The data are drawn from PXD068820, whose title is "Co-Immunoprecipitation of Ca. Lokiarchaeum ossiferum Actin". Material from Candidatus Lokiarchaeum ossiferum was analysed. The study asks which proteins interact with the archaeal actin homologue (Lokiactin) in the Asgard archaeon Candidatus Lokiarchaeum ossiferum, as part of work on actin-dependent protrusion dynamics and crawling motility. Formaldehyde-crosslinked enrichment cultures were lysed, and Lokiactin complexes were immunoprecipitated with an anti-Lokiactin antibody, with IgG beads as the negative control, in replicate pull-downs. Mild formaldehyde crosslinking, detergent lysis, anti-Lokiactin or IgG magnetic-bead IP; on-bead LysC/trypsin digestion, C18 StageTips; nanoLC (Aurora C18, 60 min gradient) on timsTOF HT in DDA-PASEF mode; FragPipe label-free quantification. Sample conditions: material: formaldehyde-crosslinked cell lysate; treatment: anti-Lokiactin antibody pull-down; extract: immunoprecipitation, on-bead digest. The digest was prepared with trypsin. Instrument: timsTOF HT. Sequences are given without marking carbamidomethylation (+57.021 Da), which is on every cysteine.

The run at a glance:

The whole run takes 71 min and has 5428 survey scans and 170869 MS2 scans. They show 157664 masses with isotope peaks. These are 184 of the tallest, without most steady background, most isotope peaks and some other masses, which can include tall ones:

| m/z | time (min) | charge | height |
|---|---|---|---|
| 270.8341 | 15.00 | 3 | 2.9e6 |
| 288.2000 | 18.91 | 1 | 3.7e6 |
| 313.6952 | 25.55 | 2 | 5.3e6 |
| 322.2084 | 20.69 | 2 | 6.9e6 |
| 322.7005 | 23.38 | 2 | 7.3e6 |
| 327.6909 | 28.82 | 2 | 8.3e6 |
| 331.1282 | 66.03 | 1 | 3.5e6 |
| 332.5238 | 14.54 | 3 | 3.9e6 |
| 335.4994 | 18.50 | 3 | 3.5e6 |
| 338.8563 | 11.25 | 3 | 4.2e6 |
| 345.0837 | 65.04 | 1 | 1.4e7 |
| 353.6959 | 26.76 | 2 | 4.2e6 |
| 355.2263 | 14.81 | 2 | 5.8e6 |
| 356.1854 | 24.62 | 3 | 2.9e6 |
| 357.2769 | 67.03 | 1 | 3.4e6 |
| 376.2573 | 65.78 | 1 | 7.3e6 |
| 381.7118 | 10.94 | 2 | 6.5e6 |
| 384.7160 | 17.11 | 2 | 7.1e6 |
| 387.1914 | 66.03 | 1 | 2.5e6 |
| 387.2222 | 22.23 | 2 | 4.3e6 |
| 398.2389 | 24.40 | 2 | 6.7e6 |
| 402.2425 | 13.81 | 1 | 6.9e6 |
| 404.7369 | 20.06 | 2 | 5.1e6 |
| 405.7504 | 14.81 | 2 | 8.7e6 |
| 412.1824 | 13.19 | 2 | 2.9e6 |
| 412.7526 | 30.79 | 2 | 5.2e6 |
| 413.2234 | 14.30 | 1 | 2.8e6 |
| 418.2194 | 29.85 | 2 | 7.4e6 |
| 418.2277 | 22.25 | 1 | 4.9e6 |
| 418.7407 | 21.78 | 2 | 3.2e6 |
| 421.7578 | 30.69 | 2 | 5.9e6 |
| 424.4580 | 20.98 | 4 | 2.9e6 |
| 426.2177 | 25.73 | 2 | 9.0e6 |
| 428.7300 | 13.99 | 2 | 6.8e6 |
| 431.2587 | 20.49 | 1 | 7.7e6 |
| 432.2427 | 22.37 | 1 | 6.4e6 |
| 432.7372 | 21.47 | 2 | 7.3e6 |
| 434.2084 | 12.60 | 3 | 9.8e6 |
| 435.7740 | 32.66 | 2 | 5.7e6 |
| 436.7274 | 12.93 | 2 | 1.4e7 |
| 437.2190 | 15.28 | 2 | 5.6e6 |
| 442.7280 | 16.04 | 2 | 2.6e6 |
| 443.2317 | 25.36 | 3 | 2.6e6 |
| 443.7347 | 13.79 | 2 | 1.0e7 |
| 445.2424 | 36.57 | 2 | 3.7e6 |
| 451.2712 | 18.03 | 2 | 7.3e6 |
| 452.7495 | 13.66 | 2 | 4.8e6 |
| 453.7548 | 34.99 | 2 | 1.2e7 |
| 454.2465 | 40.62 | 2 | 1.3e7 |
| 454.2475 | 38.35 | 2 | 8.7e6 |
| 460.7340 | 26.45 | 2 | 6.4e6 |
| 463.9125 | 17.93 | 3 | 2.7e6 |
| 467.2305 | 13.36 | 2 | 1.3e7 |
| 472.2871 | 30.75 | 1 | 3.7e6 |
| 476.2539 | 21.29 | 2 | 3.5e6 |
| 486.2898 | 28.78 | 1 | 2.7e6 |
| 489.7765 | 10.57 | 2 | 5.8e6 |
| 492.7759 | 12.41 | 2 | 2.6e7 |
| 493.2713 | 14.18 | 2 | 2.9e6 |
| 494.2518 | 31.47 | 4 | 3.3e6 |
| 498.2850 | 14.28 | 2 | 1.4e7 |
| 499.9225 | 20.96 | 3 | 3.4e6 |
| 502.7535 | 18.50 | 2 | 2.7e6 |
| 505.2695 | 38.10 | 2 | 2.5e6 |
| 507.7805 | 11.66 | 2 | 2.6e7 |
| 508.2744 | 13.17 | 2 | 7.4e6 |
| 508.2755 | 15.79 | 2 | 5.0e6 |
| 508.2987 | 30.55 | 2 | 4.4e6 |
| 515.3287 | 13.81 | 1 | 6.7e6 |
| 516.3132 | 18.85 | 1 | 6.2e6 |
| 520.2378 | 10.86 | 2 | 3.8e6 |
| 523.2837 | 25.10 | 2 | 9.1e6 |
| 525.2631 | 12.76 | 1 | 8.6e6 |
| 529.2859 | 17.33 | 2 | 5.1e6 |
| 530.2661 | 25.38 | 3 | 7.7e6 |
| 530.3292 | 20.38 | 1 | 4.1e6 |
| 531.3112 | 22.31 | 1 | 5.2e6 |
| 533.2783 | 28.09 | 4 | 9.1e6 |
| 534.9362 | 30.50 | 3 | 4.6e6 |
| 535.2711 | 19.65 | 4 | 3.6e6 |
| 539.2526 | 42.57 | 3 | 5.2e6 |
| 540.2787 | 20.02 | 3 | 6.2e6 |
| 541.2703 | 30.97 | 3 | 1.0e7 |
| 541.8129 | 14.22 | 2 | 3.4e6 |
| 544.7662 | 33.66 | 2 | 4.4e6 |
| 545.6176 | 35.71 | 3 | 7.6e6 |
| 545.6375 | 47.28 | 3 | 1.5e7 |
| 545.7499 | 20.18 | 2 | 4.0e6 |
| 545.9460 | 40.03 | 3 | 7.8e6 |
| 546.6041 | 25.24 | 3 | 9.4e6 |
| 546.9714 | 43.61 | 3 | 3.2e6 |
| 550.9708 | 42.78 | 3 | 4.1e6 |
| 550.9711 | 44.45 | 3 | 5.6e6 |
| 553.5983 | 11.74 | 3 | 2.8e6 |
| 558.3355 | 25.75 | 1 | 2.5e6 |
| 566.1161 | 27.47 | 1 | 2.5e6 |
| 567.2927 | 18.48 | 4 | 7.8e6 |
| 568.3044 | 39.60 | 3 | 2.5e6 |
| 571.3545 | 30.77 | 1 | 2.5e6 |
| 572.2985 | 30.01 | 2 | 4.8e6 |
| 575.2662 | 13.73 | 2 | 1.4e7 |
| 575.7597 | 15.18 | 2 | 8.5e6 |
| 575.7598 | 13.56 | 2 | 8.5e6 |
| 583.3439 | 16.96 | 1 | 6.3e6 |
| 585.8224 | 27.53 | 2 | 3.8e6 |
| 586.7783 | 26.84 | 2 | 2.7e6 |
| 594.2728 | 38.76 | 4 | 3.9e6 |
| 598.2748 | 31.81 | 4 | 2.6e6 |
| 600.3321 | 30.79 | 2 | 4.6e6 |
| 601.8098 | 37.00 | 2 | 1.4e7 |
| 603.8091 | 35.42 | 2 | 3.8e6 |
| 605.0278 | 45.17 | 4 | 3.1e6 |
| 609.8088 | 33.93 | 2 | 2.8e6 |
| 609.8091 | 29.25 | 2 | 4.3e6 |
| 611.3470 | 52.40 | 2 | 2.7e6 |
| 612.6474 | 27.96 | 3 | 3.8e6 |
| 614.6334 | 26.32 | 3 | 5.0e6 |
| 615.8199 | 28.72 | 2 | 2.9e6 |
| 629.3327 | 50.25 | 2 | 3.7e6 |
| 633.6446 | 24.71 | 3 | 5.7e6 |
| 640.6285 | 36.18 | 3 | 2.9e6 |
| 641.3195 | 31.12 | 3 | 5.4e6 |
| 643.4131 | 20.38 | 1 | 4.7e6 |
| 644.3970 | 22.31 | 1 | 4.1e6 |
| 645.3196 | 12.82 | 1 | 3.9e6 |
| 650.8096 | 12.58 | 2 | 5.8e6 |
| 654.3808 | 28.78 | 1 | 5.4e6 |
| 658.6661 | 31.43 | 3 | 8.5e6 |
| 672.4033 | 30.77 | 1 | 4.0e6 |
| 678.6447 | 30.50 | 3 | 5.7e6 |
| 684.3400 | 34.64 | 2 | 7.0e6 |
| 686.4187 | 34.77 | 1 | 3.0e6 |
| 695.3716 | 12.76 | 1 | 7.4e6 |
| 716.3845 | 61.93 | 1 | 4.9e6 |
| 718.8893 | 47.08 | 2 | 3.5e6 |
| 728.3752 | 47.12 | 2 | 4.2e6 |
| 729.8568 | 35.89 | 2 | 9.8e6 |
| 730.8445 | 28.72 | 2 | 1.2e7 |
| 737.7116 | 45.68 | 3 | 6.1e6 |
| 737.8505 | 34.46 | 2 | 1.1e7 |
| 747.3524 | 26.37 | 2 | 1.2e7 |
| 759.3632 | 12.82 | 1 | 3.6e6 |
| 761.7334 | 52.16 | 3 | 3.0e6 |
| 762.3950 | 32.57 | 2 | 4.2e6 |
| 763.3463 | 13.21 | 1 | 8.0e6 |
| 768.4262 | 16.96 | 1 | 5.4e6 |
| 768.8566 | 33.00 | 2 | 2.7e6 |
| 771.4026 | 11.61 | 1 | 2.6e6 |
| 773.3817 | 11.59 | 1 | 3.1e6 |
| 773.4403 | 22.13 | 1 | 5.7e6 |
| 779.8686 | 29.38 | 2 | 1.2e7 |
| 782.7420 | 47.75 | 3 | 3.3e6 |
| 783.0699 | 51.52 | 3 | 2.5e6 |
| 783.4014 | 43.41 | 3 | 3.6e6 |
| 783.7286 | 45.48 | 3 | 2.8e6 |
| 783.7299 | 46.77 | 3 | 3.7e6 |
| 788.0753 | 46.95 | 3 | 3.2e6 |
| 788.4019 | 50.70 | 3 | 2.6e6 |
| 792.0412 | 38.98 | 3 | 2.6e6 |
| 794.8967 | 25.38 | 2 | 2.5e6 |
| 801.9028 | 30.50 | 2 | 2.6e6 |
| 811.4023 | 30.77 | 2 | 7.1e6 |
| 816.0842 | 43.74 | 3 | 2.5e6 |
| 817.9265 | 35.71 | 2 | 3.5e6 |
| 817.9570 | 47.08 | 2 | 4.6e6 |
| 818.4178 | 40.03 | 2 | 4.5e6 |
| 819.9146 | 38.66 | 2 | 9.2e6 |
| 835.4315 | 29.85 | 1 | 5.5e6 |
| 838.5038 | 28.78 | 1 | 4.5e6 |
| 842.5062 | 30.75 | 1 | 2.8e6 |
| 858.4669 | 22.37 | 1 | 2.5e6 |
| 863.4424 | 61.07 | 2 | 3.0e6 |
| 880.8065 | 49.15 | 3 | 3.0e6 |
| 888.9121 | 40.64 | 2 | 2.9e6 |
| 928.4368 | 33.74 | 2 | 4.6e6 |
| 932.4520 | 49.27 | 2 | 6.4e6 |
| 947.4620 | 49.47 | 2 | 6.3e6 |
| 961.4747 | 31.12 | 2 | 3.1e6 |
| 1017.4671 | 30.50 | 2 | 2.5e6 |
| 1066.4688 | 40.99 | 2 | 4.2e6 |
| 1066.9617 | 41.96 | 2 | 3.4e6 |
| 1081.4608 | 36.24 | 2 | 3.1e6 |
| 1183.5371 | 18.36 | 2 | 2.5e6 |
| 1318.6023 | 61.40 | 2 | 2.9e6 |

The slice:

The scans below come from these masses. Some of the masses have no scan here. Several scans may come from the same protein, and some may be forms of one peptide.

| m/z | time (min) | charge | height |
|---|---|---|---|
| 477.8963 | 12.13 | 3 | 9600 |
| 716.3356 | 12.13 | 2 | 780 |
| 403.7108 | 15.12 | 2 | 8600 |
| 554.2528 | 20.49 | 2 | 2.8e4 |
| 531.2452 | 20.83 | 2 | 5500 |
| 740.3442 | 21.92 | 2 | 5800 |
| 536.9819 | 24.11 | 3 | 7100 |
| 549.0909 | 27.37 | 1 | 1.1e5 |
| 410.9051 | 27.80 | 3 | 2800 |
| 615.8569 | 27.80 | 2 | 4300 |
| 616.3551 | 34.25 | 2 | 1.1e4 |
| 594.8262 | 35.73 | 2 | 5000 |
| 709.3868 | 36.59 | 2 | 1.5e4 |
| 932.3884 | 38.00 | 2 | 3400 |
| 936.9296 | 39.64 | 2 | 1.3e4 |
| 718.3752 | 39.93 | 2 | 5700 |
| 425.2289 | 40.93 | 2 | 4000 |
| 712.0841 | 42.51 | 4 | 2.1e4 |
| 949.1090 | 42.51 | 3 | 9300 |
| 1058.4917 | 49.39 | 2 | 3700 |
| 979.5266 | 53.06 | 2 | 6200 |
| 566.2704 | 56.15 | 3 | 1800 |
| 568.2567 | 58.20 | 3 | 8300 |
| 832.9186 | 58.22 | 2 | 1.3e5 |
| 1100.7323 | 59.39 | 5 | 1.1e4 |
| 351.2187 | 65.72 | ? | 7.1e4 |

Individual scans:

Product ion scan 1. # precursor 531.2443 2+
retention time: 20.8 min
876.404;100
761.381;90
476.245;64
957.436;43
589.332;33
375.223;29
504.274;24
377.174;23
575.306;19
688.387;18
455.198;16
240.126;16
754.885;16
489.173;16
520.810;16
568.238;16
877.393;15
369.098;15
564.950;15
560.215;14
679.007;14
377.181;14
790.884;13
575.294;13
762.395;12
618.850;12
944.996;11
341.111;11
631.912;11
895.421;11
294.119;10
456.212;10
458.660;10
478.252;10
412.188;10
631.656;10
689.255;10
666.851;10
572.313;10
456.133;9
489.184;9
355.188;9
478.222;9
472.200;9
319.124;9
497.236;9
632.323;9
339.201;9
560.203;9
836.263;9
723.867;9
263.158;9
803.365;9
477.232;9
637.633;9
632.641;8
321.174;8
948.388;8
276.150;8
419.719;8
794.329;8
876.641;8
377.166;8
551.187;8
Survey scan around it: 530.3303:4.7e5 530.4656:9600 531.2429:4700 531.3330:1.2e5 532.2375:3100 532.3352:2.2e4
Matched peaks: 377.181 [y3 +SDR], 476.245 [y4 +V], 589.332 [y5 +I], 761.381 [y7 +GD], 876.404 [y8 +D], 572.313 [y5-NH3], 341.111 [b4-NH3], 456.133 [b5-NH3], 568.238 [b6-H2O]
Ranked matches: {"NADGDIVSDR": "99%"}
From: dolichyl-phosphooligosaccharide-protein glycotransferase (NEF87_003538, A0ABY6HV96)

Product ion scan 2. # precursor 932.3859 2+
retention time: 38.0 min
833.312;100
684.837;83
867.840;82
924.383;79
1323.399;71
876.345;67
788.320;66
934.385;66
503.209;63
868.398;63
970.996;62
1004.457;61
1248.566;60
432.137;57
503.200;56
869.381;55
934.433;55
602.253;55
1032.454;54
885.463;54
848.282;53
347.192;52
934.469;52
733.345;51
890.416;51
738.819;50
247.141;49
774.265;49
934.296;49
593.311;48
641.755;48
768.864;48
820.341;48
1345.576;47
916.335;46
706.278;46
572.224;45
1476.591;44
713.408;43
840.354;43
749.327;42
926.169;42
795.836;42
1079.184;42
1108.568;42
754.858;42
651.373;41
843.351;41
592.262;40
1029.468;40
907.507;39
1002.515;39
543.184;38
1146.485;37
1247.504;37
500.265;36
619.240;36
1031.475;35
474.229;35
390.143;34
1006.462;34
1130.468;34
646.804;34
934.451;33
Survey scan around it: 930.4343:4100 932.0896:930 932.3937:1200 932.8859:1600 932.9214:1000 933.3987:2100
Matched peaks: 868.398 [y7], 1031.475 [y8 +Y], 1146.485 [y9 +D], 1476.591 [y12 +DNT], 738.819 [y12 2+], 795.836 [y13 2+ +N], 503.200 [b4], 833.312 [b7 +NTD]
Ranked matches: {"ICNDNTDYYDNLGMR": "90%"}
From: dolichyl-phosphooligosaccharide-protein glycotransferase (NEF87_003538, A0ABY6HV96)

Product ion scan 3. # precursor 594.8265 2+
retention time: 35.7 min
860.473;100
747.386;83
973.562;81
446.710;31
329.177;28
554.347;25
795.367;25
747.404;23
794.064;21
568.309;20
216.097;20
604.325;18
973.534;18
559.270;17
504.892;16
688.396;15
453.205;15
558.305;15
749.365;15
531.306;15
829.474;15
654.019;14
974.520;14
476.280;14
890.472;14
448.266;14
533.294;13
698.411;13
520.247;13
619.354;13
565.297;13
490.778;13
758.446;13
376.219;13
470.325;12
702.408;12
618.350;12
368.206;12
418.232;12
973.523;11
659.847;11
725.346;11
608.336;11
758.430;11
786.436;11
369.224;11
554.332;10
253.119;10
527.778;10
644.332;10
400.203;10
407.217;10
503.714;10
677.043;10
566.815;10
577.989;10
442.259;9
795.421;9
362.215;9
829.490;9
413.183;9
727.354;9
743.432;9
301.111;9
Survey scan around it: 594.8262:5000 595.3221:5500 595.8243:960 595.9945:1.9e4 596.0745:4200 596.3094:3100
Matched peaks: 618.350 [y6], 747.386 [y7 +E], 860.473 [y8 +L], 973.562 [y9 +I], 216.097 [b2 +SQ], 329.177 [b3 +I], 442.259 [b4 +L]
Ranked matches: {"SQILEETAGLK": "90%"}
From: Uncharacterized protein (NEF87_002841, A0ABY6HSR5)

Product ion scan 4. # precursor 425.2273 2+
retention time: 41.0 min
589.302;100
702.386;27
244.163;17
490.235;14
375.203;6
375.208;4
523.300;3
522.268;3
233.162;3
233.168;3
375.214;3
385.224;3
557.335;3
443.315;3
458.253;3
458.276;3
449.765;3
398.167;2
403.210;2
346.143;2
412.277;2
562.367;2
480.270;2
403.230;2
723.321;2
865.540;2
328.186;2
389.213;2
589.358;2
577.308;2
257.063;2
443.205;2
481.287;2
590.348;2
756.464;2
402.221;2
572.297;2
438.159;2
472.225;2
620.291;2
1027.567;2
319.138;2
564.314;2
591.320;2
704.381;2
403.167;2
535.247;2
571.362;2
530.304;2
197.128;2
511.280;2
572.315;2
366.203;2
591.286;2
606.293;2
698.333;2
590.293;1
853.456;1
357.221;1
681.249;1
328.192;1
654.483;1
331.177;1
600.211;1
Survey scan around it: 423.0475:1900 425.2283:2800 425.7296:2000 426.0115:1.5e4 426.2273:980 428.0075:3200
Matched peaks: 244.163 [y2 +PK], 375.208 [y3 +M], 490.235 [y4 +D], 589.302 [y5 +V], 702.386 [y6 +I], 606.293 [b5], 472.225 [y4-H2O], 233.162 [a2], 328.186 [int IVD], 346.143 [int VDM]
Ranked matches: {"FIVDMPK": "99%"}
From: Aromatic-amino-acid aminotransferase 2 (NEF87_002444, A0ABY6HUD6)

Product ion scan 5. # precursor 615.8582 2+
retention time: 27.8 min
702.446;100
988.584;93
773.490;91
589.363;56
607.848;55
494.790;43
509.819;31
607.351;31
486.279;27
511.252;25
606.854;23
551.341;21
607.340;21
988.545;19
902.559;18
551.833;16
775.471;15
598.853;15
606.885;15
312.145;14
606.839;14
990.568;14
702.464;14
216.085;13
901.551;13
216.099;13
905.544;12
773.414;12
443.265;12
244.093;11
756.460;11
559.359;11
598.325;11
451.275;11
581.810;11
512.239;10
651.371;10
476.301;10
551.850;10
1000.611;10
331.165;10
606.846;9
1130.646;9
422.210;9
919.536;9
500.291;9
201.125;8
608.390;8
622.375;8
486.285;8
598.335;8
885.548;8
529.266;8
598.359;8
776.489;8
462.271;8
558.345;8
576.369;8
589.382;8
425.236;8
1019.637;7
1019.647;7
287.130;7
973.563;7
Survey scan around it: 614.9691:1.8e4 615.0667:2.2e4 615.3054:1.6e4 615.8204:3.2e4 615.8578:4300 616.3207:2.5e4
Matched peaks: 589.363 [y5], 702.446 [y6 +I], 773.490 [y7 +A], 901.551 [y8 +Q], 451.275 [y8 2+], 988.584 [y9 +S], 494.790 [y9 2+], 551.341 [y10 2+ +L], 529.266 [b5], 756.460 [y7-NH3], 486.279 [y9-NH3 2+], 511.252 [b5-H2O], 512.239 [b5-NH3], 606.854 [parent-H2O 2+], 607.340 [parent-NH3 2+], 201.125 [int LS], 216.099 [int SQ], 443.265 [int LNSK], 607.351 [parent-H2O 2+ iso1]
Ranked matches: {"ELSQAILNSKK": "99%"}
From: Aromatic-amino-acid aminotransferase 2 (NEF87_002444, A0ABY6HUD6)

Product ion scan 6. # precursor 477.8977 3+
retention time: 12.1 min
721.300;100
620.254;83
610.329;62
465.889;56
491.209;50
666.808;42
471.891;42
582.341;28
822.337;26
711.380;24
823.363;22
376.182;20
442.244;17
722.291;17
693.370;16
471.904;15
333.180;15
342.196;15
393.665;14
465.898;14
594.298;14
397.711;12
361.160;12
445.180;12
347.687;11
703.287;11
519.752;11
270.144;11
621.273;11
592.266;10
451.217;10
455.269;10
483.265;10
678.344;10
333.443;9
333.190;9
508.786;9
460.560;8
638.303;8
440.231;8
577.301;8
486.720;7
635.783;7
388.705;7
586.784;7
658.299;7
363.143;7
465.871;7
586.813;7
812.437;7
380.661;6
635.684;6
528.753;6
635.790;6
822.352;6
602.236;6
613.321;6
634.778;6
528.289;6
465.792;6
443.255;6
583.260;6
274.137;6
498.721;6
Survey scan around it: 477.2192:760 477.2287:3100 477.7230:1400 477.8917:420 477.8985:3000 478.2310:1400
Matched peaks: 376.182 [y3 +NDK], 491.209 [y4 +D], 620.254 [y5 +E], 721.300 [y6 +T], 361.160 [y6 2+], 822.352 [y7 +T], 638.303 [y11 2+], 666.808 [y12 2+ +G], 442.244 [b4], 610.329 [b6 +PA], 711.380 [b7 +T], 812.437 [b8 +T], 528.753 [b10 2+ +ED], 602.236 [y5-H2O], 703.287 [y6-H2O], 486.720 [y9-H2O 2+], 658.299 [y12-NH3 2+], 693.370 [b7-H2O], 397.711 [b8-H2O 2+], 519.752 [b10-H2O 2+], 634.778 [b12-NH3 2+], 582.341 [a6], 471.891 [parent-H2O 3+], 270.144 [int PAT]
Ranked matches: {"VGREPATTEDNDK": "99%"}
From: Gelsolin-like domain-containing protein (NEF87_004609, A0ABY6HXS0)

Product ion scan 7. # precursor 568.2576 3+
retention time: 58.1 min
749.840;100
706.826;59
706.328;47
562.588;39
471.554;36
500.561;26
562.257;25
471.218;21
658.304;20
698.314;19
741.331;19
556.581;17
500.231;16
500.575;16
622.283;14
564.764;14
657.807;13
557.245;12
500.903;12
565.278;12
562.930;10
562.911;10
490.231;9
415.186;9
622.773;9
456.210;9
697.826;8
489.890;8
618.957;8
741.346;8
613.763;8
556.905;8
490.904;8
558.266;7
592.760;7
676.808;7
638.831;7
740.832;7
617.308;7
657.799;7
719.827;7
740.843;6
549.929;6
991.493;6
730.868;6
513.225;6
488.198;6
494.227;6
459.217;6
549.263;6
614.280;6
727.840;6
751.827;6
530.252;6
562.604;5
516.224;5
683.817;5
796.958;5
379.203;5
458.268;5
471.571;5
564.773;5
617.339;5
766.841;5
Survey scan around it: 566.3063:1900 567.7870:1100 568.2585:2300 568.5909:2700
Matched peaks: nothing assigned
Ranked matches: unidentified

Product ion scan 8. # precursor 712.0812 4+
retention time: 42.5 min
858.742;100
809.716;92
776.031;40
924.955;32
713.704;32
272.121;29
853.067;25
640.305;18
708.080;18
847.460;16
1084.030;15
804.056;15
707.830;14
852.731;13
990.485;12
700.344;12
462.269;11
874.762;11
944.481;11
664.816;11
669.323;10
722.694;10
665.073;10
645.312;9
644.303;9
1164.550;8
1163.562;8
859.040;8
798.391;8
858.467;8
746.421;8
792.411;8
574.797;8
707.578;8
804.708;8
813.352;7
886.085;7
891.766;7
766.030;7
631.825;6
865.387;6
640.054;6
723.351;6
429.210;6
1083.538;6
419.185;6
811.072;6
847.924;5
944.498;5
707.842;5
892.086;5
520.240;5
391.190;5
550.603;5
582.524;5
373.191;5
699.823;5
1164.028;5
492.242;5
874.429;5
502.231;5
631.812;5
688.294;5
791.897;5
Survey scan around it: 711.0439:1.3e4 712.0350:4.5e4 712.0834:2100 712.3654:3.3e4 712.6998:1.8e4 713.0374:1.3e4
Matched peaks: 462.269 [y4], 746.421 [y6 +QK(+27.99)], 847.460 [y7 +T], 791.897 [y13 2+], 924.955 [y15 2+ +HE], 990.485 [y16 2+ +M], 1083.538 [y18 2+ +SV], 722.694 [y18 3+], 1163.562 [y19 2+ +C], 776.031 [y19 3+], 809.716 [y20 3+ +T], 858.742 [y21 3+ +F], 644.303 [y21 4+], 891.766 [y22 3+ +V], 272.121 [b3 +GDV], 419.185 [b4 +F], 520.240 [b5 +T], 847.924 [y14-NH3 2+], 502.231 [b5-H2O], 707.578 [parent-H2O 4+], 707.830 [parent-NH3 4+], 708.080 [parent-NH3 4+ iso1], 1084.030 [y18 2+ iso1]
Ranked matches: {"GDVFTCSVMHEALHNHYTQK(+27.99)SISR": "35%"}

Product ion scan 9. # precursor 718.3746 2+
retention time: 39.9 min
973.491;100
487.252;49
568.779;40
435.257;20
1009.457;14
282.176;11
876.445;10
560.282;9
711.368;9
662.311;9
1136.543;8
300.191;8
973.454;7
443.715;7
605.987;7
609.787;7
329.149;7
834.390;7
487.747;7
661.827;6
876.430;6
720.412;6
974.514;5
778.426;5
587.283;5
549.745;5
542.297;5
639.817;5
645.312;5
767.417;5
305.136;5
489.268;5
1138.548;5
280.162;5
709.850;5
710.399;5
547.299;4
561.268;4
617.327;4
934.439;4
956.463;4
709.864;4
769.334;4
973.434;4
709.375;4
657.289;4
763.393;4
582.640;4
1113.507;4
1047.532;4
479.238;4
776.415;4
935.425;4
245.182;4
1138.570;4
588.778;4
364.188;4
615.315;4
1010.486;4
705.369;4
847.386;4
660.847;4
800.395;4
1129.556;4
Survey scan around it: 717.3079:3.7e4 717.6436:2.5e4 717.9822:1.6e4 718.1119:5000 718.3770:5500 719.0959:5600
Matched peaks: 561.268 [y4], 662.311 [y5 +T], 876.445 [y7 +TL], 973.491 [y8 +P], 487.252 [y8 2+], 1136.543 [y9 +Y], 568.779 [y9 2+], 661.827 [y11 2+ +SV], 300.191 [b3 +LSV], 956.463 [y8-NH3], 282.176 [b3-H2O], 542.297 [b5-H2O], 709.375 [parent-H2O 2+], 709.864 [parent-NH3 2+]
Ranked matches: {"LSVYPTLTEEQR": "99%"}
From: Uncharacterized protein (NEF87_001535, A0ABY6HP08)

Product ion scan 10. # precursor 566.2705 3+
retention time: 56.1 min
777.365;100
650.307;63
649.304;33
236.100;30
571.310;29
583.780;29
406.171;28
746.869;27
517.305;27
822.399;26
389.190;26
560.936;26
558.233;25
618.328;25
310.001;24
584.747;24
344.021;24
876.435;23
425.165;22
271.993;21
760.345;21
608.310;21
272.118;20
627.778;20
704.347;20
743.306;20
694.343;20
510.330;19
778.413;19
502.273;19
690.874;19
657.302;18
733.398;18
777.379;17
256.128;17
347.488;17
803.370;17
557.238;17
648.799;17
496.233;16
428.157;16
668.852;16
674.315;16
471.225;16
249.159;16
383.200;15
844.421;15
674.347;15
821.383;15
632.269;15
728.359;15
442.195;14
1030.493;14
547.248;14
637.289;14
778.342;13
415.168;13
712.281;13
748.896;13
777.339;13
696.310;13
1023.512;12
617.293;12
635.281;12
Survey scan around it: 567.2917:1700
Matched peaks: 649.304 [y4], 777.365 [y5 +Q], 876.435 [y6 +V], 1023.512 [y7 +F], 746.869 [y12 2+], 389.190 [b4], 674.315 [b7 +ADV], 821.383 [b8 +F], 632.269 [y4-NH3], 760.345 [y5-NH3], 694.343 [y11-H2O 2+], 557.238 [b6-H2O], 803.370 [b8-H2O], 1030.493 [b10-H2O], 256.128 [int SPA]
Ranked matches: {"GFSPADVFVQW(+31.99)QQR": "40%"}

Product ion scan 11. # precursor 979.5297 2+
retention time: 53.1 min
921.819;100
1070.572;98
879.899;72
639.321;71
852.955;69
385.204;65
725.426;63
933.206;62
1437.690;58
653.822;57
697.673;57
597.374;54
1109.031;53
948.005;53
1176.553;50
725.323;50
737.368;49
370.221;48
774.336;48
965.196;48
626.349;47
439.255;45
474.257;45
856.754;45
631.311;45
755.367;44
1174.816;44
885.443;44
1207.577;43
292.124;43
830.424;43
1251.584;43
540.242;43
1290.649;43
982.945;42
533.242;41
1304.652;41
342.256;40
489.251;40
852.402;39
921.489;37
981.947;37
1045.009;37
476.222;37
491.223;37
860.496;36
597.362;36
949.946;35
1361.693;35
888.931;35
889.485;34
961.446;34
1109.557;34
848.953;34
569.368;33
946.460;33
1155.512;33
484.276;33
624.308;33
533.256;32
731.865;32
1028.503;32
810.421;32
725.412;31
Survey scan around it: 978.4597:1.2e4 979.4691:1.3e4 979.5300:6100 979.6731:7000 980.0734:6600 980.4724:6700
Matched peaks: 1070.572 [y9], 1304.652 [y11 +AY], 1361.693 [y12 +G], 385.204 [b4], 484.276 [b5 +V], 597.362 [b6 +L], 725.426 [b8 +GA], 921.489 [y17-NH3 2+], 569.368 [a6]
Ranked matches: {"VGVEVLGAYPEEVVIQEK": "90%"}
From: Uncharacterized protein (NEF87_001535, A0ABY6HP08)

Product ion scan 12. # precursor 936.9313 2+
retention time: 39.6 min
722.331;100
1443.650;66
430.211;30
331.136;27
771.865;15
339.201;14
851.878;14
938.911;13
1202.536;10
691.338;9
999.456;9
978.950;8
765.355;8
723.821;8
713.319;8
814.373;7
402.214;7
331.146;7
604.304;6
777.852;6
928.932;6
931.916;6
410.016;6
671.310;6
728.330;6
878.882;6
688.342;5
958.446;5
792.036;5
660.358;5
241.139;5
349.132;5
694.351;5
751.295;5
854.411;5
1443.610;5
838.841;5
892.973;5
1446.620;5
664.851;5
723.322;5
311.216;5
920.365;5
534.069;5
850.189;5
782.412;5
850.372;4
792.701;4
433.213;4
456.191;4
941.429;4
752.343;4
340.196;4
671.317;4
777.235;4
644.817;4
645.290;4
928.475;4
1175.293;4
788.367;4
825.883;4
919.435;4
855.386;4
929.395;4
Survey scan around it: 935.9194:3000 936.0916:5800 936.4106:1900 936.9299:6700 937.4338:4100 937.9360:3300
Matched peaks: 604.304 [y5], 691.338 [y6 +S], 854.411 [y7 +Y], 941.429 [y8 +S], 1202.536 [y11 +GFG], 645.290 [y12 2+ +S], 1443.650 [y14 +PG], 722.331 [y14 2+], 771.865 [y15 2+ +V], 851.878 [y16 2+ +C], 331.146 [b3 +VAC], 430.211 [b4 +V], 671.317 [b7 +PGS], 728.330 [b8 +G], 713.319 [y14-H2O 2+], 878.882 [y17-NH3 2+], 402.214 [a4]
Ranked matches: {"VACVPGSGFGSYSNDSLR": "99%"}
From: Aromatic-amino-acid aminotransferase 2 (NEF87_002444, A0ABY6HUD6)

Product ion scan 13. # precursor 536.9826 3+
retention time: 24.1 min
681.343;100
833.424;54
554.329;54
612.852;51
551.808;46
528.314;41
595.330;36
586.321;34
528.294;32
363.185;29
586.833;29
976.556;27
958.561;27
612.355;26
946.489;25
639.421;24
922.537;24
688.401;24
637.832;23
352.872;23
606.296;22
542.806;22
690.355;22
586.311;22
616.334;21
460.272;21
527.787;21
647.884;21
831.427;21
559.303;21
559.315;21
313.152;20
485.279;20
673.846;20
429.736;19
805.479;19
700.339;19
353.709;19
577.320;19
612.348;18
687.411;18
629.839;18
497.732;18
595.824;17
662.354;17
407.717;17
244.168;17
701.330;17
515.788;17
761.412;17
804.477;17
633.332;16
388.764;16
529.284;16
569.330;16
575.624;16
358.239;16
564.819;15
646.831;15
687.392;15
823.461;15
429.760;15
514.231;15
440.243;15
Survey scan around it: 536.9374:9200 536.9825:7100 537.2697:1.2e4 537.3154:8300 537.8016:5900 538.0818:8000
Matched peaks: 363.185 [y3 +DTK], 559.303 [y5 +PV], 687.411 [y6 +K], 958.561 [y9 +TAV], 528.314 [y10 2+ +P], 612.355 [y12 2+ +PA], 647.884 [y13 2+ +A], 554.329 [b6], 823.461 [b9 +PTA], 922.537 [b10 +V]
Ranked matches: {"KVSAPAPTAVKPVDTK": "99%"}
From: Gelsolin-like domain-containing protein (NEF87_004609, A0ABY6HXS0)

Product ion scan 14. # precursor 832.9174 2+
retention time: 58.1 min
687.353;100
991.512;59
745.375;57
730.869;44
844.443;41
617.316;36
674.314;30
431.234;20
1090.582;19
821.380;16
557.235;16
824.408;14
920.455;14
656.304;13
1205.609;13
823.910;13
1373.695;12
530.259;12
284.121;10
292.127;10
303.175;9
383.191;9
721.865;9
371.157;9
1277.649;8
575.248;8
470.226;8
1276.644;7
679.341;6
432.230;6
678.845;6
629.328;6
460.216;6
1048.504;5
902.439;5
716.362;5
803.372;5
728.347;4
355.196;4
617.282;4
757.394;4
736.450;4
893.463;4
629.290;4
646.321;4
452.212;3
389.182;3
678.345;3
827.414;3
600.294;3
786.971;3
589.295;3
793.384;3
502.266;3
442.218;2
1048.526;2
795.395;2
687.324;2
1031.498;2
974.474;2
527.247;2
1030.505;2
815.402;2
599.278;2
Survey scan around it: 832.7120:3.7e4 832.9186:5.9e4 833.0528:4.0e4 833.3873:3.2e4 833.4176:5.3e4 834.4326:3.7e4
Matched peaks: 303.175 [y2 +QR], 431.234 [y3 +Q], 617.316 [y4 +W], 745.375 [y5 +Q], 844.443 [y6 +V], 991.512 [y7 +F], 1090.582 [y8 +V], 1205.609 [y9 +D], 1276.644 [y10 +A], 1373.695 [y11 +P], 687.353 [y11 2+], 730.869 [y12 2+ +S], 292.127 [b3 +GFS], 389.182 [b4 +P], 460.216 [b5 +A], 575.248 [b6 +D], 674.314 [b7 +V], 821.380 [b8 +F], 920.455 [b9 +V], 1048.504 [b10 +Q], 600.294 [y4-NH3], 728.347 [y5-NH3], 827.414 [y6-NH3], 974.474 [y7-NH3], 678.345 [y11-H2O 2+], 678.845 [y11-NH3 2+], 721.865 [y12-H2O 2+], 795.395 [y13-H2O 2+], 557.235 [b6-H2O], 656.304 [b7-H2O], 803.372 [b8-H2O], 902.439 [b9-H2O], 1030.505 [b10-H2O], 646.321 [a7], 793.384 [a8], 823.910 [parent-H2O 2+], 824.408 [parent-NH3 2+], 371.157 [int SPAD], 383.191 [int PADV], 530.259 [int PADVF], 629.328 [int PADVFV], 679.341 [y11-NH3 2+ iso1], 1277.649 [y10 iso1]
Ranked matches: {"GFSPADVFVQWQQR": "99%"}

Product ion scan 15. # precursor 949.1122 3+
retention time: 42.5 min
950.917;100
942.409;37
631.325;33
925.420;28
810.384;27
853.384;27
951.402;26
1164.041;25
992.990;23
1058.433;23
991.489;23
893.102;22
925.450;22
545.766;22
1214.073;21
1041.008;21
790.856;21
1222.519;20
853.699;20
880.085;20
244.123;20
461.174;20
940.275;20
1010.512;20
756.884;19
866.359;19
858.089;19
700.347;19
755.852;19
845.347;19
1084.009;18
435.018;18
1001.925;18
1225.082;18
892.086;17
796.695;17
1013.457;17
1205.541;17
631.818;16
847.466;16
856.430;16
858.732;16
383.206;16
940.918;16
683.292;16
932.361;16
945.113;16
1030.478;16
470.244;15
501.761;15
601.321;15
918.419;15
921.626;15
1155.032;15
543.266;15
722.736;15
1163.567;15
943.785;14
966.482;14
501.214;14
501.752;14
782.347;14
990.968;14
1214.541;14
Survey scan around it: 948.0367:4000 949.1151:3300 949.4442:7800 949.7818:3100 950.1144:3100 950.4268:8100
Matched peaks: 847.466 [y7], 1010.512 [y8 +Y], 631.325 [y10 2+ +NH], 856.430 [y14 2+], 1163.567 [y19 2+], 1214.073 [y20 2+ +T], 866.359 [b8], 918.419 [b16 2+], 601.321 [y5-NH3], 1155.032 [y19-NH3 2+], 1205.541 [y20-NH3 2+]
Ranked matches: {"GDVFTCSVMHEALHNHYTQK(+27.99)SISR": "20%", "GDVFTCSVMHEALHNHYT(+27.99)QKSISR": "5%", "GDVFTCSVMHEALHNHYTQKS(+27.99)ISR": "5%", "GDVFTCSVMHEALHNHYTQKSIS(+27.99)R": "5%"}

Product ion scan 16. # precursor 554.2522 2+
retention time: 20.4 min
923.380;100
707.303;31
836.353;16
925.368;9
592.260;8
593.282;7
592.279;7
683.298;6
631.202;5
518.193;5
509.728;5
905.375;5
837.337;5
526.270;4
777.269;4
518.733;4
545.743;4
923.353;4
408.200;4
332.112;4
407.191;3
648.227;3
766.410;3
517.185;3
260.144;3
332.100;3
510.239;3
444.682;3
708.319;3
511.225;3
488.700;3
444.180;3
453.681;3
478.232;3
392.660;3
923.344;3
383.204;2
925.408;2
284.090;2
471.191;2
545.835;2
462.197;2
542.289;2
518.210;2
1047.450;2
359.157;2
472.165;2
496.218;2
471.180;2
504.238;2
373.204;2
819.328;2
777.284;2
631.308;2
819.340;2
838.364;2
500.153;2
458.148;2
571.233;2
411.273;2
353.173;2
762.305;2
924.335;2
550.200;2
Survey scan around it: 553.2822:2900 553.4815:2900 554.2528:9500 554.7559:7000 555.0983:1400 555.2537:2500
Matched peaks: 407.191 [y3 +MEK], 478.232 [y4 +A], 592.279 [y5 +N], 707.303 [y6 +D], 836.353 [y7 +E], 923.380 [y8 +S], 462.197 [y8 2+], 518.733 [y9 2+ +L], 819.328 [y7-NH3], 905.375 [y8-H2O], 453.681 [y8-NH3 2+], 509.728 [y9-H2O 2+], 683.298 [b7-H2O], 545.743 [parent-NH3 2+], 332.112 [int SED]
Ranked matches: {"ALSEDNAMEK": "99%"}
From: 50S ribosomal protein L18Ae (NEF87_001166, A0ABY6HQP1)

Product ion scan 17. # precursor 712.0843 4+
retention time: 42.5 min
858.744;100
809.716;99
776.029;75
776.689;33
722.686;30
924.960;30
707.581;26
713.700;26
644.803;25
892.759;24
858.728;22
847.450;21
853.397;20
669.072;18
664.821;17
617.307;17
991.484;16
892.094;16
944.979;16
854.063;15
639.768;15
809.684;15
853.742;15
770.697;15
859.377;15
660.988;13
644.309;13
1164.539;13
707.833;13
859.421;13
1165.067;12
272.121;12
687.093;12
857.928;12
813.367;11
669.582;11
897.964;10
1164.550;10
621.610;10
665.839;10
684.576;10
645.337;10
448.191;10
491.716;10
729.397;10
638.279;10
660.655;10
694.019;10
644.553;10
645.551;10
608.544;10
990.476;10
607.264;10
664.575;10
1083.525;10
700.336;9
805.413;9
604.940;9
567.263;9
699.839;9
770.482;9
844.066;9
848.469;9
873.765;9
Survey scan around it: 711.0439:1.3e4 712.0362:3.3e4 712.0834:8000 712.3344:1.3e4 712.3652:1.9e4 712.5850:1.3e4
Matched peaks: 847.450 [y7], 699.839 [y11 2+], 924.960 [y15 2+], 990.476 [y16 2+ +M], 660.655 [y16 3+], 1083.525 [y18 2+ +SV], 722.686 [y18 3+], 776.029 [y19 3+ +C], 809.716 [y20 3+ +T], 858.744 [y21 3+ +F], 669.072 [y22 4+ +V], 272.121 [b3 +GDV], 729.397 [y6-NH3], 707.581 [parent-H2O 4+], 707.833 [parent-NH3 4+], 660.988 [y16 3+ iso1], 700.336 [y11 2+ iso1]
Ranked matches: {"GDVFTCSVMHEALHNHYTQK(+27.99)SISR": "20%", "GDVFTCSVMHEALHNHYTQKS(+27.99)ISR": "5%", "GDVFTCSVMHEALHNHYTQKSIS(+27.99)R": "5%"}

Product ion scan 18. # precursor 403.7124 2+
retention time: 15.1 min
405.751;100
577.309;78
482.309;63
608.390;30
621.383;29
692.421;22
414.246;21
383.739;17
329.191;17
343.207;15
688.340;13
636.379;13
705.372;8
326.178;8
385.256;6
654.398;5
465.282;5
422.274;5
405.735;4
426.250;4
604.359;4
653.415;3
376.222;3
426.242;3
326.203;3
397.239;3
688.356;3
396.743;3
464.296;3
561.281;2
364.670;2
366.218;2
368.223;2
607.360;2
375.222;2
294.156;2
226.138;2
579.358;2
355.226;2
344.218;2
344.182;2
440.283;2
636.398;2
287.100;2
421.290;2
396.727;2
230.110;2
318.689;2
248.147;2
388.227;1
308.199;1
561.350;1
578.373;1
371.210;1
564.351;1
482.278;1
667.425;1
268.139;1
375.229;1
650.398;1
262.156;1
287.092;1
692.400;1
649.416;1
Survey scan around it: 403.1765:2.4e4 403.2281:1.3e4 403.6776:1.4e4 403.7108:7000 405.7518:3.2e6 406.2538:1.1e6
Matched peaks: 343.207 [y3 +PAR], 414.246 [y4 +A], 577.309 [y5 +Y], 705.372 [y6 +Q], 230.110 [b2 +TQ], 326.178 [y3-NH3], 688.340 [y6-NH3]
Ranked matches: {"TQYAPAR": "90%"}
From: Aromatic-amino-acid aminotransferase 2 (NEF87_002444, A0ABY6HUD6)

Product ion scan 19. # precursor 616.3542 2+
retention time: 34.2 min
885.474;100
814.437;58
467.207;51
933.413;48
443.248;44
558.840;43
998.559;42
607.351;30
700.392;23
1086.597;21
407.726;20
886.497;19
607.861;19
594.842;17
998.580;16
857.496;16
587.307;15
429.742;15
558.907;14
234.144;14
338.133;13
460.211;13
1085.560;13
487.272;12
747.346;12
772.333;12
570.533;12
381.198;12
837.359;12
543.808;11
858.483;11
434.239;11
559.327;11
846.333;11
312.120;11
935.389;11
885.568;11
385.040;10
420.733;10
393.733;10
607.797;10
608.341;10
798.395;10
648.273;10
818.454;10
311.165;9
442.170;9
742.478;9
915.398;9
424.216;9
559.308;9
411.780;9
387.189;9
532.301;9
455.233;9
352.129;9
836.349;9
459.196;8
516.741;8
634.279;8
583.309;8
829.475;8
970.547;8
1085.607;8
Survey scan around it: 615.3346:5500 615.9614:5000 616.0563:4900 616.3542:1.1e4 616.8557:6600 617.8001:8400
Matched peaks: 234.144 [y2 +SK], 532.301 [y5 +NAL], 558.840 [y10 2+], 587.307 [b5], 700.392 [b6 +L], 814.437 [b7 +N], 407.726 [b7 2+], 885.474 [b8 +A], 443.248 [b8 2+], 998.559 [b9 +L], 1085.607 [b10 +S], 434.239 [b8-H2O 2+], 607.351 [parent-H2O 2+]
Ranked matches: {"DRTITLNALSK": "98%"}
From: Aromatic-amino-acid aminotransferase 2 (NEF87_002444, A0ABY6HUD6)

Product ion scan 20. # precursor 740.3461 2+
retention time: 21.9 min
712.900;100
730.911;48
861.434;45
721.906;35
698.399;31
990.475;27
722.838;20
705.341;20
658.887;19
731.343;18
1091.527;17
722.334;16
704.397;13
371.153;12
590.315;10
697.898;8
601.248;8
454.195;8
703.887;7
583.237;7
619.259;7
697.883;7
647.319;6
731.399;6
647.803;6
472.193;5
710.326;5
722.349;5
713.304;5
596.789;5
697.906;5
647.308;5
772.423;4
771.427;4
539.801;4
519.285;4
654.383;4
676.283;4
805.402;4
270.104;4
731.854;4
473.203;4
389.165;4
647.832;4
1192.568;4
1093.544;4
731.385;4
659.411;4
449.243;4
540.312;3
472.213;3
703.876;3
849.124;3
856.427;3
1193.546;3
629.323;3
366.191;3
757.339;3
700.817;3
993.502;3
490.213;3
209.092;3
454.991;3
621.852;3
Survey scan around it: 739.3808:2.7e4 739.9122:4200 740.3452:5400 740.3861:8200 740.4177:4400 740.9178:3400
Matched peaks: 519.285 [y5], 590.315 [y6 +A], 705.341 [y7 +D], 861.434 [y9 +GV], 990.475 [y10 +E], 1091.527 [y11 +T], 1192.568 [y12 +T], 596.789 [y12 2+], 647.308 [y13 2+ +T], 389.165 [b4], 490.213 [b5 +T], 619.259 [b6 +E], 676.283 [b7 +G], 270.104 [b3-H2O], 371.153 [b4-H2O], 601.248 [b6-H2O], 757.339 [b8-H2O], 731.343 [parent-H2O 2+]
Ranked matches: {"GETTTEGVDAATAEK": "75%"}

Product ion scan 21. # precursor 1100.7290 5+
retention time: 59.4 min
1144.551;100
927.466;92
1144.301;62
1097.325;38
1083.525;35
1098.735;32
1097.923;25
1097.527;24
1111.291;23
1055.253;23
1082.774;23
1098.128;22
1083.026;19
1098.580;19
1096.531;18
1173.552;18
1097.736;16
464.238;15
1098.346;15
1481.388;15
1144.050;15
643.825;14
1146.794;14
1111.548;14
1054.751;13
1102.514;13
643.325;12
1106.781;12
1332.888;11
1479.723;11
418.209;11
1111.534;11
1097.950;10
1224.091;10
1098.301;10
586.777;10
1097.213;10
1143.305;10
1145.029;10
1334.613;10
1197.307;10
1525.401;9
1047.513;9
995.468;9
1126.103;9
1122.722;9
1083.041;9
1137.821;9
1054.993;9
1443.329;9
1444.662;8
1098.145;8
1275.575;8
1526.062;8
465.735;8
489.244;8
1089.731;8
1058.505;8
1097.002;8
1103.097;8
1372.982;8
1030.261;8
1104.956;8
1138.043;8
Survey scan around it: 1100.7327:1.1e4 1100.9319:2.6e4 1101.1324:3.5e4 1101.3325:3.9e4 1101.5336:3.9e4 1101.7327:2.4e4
Matched peaks: nothing assigned
Ranked matches: no confident match

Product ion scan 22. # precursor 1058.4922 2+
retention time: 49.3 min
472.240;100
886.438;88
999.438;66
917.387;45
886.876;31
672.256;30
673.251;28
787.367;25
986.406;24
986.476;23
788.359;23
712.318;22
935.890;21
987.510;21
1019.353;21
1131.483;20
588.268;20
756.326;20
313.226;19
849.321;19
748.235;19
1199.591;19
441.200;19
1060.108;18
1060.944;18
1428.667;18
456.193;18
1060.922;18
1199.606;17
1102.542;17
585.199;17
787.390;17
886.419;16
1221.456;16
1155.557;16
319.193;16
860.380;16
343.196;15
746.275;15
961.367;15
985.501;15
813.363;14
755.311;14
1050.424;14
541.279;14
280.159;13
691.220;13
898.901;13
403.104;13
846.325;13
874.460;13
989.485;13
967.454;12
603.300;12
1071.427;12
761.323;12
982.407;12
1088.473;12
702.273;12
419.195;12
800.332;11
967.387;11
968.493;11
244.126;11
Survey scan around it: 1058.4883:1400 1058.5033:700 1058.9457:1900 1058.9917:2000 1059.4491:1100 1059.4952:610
Matched peaks: 472.240 [y4], 917.387 [y8], 1131.483 [y10 +DV], 1428.667 [y13 +VVV], 787.367 [b7], 886.438 [b8 +V], 985.501 [b9 +V], 1199.591 [b11 +DV], 999.438 [y9-NH3], 441.200 [int DPEV]
Ranked matches: {"TPEVTCVVVDVSQDDPEVQ": "70%"}

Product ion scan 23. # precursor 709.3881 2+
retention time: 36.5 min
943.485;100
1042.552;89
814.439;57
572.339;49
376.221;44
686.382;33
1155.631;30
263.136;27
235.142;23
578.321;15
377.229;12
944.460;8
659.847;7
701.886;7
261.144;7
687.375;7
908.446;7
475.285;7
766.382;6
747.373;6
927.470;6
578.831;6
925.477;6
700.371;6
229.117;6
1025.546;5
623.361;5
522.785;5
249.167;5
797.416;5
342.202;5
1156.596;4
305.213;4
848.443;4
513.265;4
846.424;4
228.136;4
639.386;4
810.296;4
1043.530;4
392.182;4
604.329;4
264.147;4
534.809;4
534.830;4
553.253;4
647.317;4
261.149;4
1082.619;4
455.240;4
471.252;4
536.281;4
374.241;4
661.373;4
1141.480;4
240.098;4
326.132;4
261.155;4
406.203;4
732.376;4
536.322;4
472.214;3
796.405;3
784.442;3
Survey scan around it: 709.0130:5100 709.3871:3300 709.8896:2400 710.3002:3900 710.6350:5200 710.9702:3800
Matched peaks: 261.155 [y3 +GGK], 374.241 [y4 +I], 572.339 [y6 +PT], 686.382 [y7 +N], 814.439 [y8 +Q], 1042.552 [y10 +VE], 1155.631 [y11 +L], 578.321 [y11 2+], 659.847 [y12 2+ +Y], 263.136 [b2 +VY], 376.221 [b3 +L], 475.285 [b4 +V], 604.329 [b5 +E], 846.424 [b7 +QN], 943.485 [b8 +P], 797.416 [y8-NH3], 513.265 [y10-NH3 2+], 925.477 [b8-H2O], 235.142 [a2], 700.371 [parent-H2O 2+], 229.117 [int VE], 342.202 [int LVE]
Ranked matches: {"VYLVEQNPTIGGK": "99%"}
From: CoB--CoM heterodisulfide reductase iron-sulfur subunit A (NEF87_004622, A0ABY6I188)

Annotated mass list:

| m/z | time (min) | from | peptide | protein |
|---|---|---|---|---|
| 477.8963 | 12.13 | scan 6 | VGREPATTEDNDK | Gelsolin-like domain-containing protein (A0ABY6HXS0) |
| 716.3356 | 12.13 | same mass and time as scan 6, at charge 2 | VGREPATTEDNDK | Gelsolin-like domain-containing protein (A0ABY6HXS0) |
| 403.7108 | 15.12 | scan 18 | TQYAPAR | Aromatic-amino-acid aminotransferase 2 (A0ABY6HUD6) |
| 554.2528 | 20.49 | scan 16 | ALSEDNAMEK | 50S ribosomal protein L18Ae (A0ABY6HQP1) |
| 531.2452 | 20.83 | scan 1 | NADGDIVSDR | dolichyl-phosphooligosaccharide-protein glycotransferase (A0ABY6HV96) |
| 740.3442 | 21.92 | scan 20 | GETTTEGVDAATAEK (uncertain) | - |
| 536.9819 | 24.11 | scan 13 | KVSAPAPTAVKPVDTK | Gelsolin-like domain-containing protein (A0ABY6HXS0) |
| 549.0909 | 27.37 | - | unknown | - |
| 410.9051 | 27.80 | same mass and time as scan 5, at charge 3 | ELSQAILNSKK | Aromatic-amino-acid aminotransferase 2 (A0ABY6HUD6) |
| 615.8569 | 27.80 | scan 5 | ELSQAILNSKK | Aromatic-amino-acid aminotransferase 2 (A0ABY6HUD6) |
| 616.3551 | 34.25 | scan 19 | DRTITLNALSK | Aromatic-amino-acid aminotransferase 2 (A0ABY6HUD6) |
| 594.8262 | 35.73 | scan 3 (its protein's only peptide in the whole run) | SQILEETAGLK | Uncharacterized protein (A0ABY6HSR5) (rests on one peptide) |
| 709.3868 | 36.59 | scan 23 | VYLVEQNPTIGGK | CoB--CoM heterodisulfide reductase iron-sulfur subunit A (A0ABY6I188) |
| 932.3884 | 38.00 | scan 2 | ICNDNTDYYDNLGMR | dolichyl-phosphooligosaccharide-protein glycotransferase (A0ABY6HV96) |
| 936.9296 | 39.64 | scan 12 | VACVPGSGFGSYSNDSLR | Aromatic-amino-acid aminotransferase 2 (A0ABY6HUD6) |
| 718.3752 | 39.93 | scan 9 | LSVYPTLTEEQR | Uncharacterized protein (A0ABY6HP08) |
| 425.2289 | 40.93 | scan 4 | FIVDMPK | Aromatic-amino-acid aminotransferase 2 (A0ABY6HUD6) |
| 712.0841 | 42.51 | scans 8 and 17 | GDVFTCSVMHEALHNHYTQK(+27.99)SISR (only a guess) | - |
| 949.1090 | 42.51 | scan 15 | GDVFTCSVMHEALHNHYTQK(+27.99)SISR (only a guess) | - |
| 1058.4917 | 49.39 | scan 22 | TPEVTCVVVDVSQDDPEVQ (uncertain) | - |
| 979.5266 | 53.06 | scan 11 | VGVEVLGAYPEEVVIQEK | Uncharacterized protein (A0ABY6HP08) |
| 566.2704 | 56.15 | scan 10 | GFSPADVFVQW(+31.99)QQR (only a guess) | - |
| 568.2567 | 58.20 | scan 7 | unknown | - |
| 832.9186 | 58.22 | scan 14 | GFSPADVFVQWQQR | - |
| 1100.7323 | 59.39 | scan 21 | unknown | - |
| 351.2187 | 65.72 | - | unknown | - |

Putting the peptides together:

- Scans 1 and 2: 2 peptides of dolichyl-phosphooligosaccharide-protein glycotransferase (NEF87_003538, A0ABY6HV96). These scans cover residues 601-615 and 1255-1264 of its 1313 residues.
- Scans 4, 5, 12, 18 and 19: 5 peptides of Aromatic-amino-acid aminotransferase 2 (NEF87_002444, A0ABY6HUD6). These scans cover residues 3-13, 59-65, 223-233, 309-315 and 345-362 of its 389 residues.
- Scans 6 and 13: 2 peptides of Gelsolin-like domain-containing protein (NEF87_004609, A0ABY6HXS0). These scans cover residues 95-107 and 151-166 of its 240 residues.
- Scans 9 and 11: 2 peptides of Uncharacterized protein (NEF87_001535, A0ABY6HP08). These scans cover residues 14-31 and 115-126 of its 377 residues.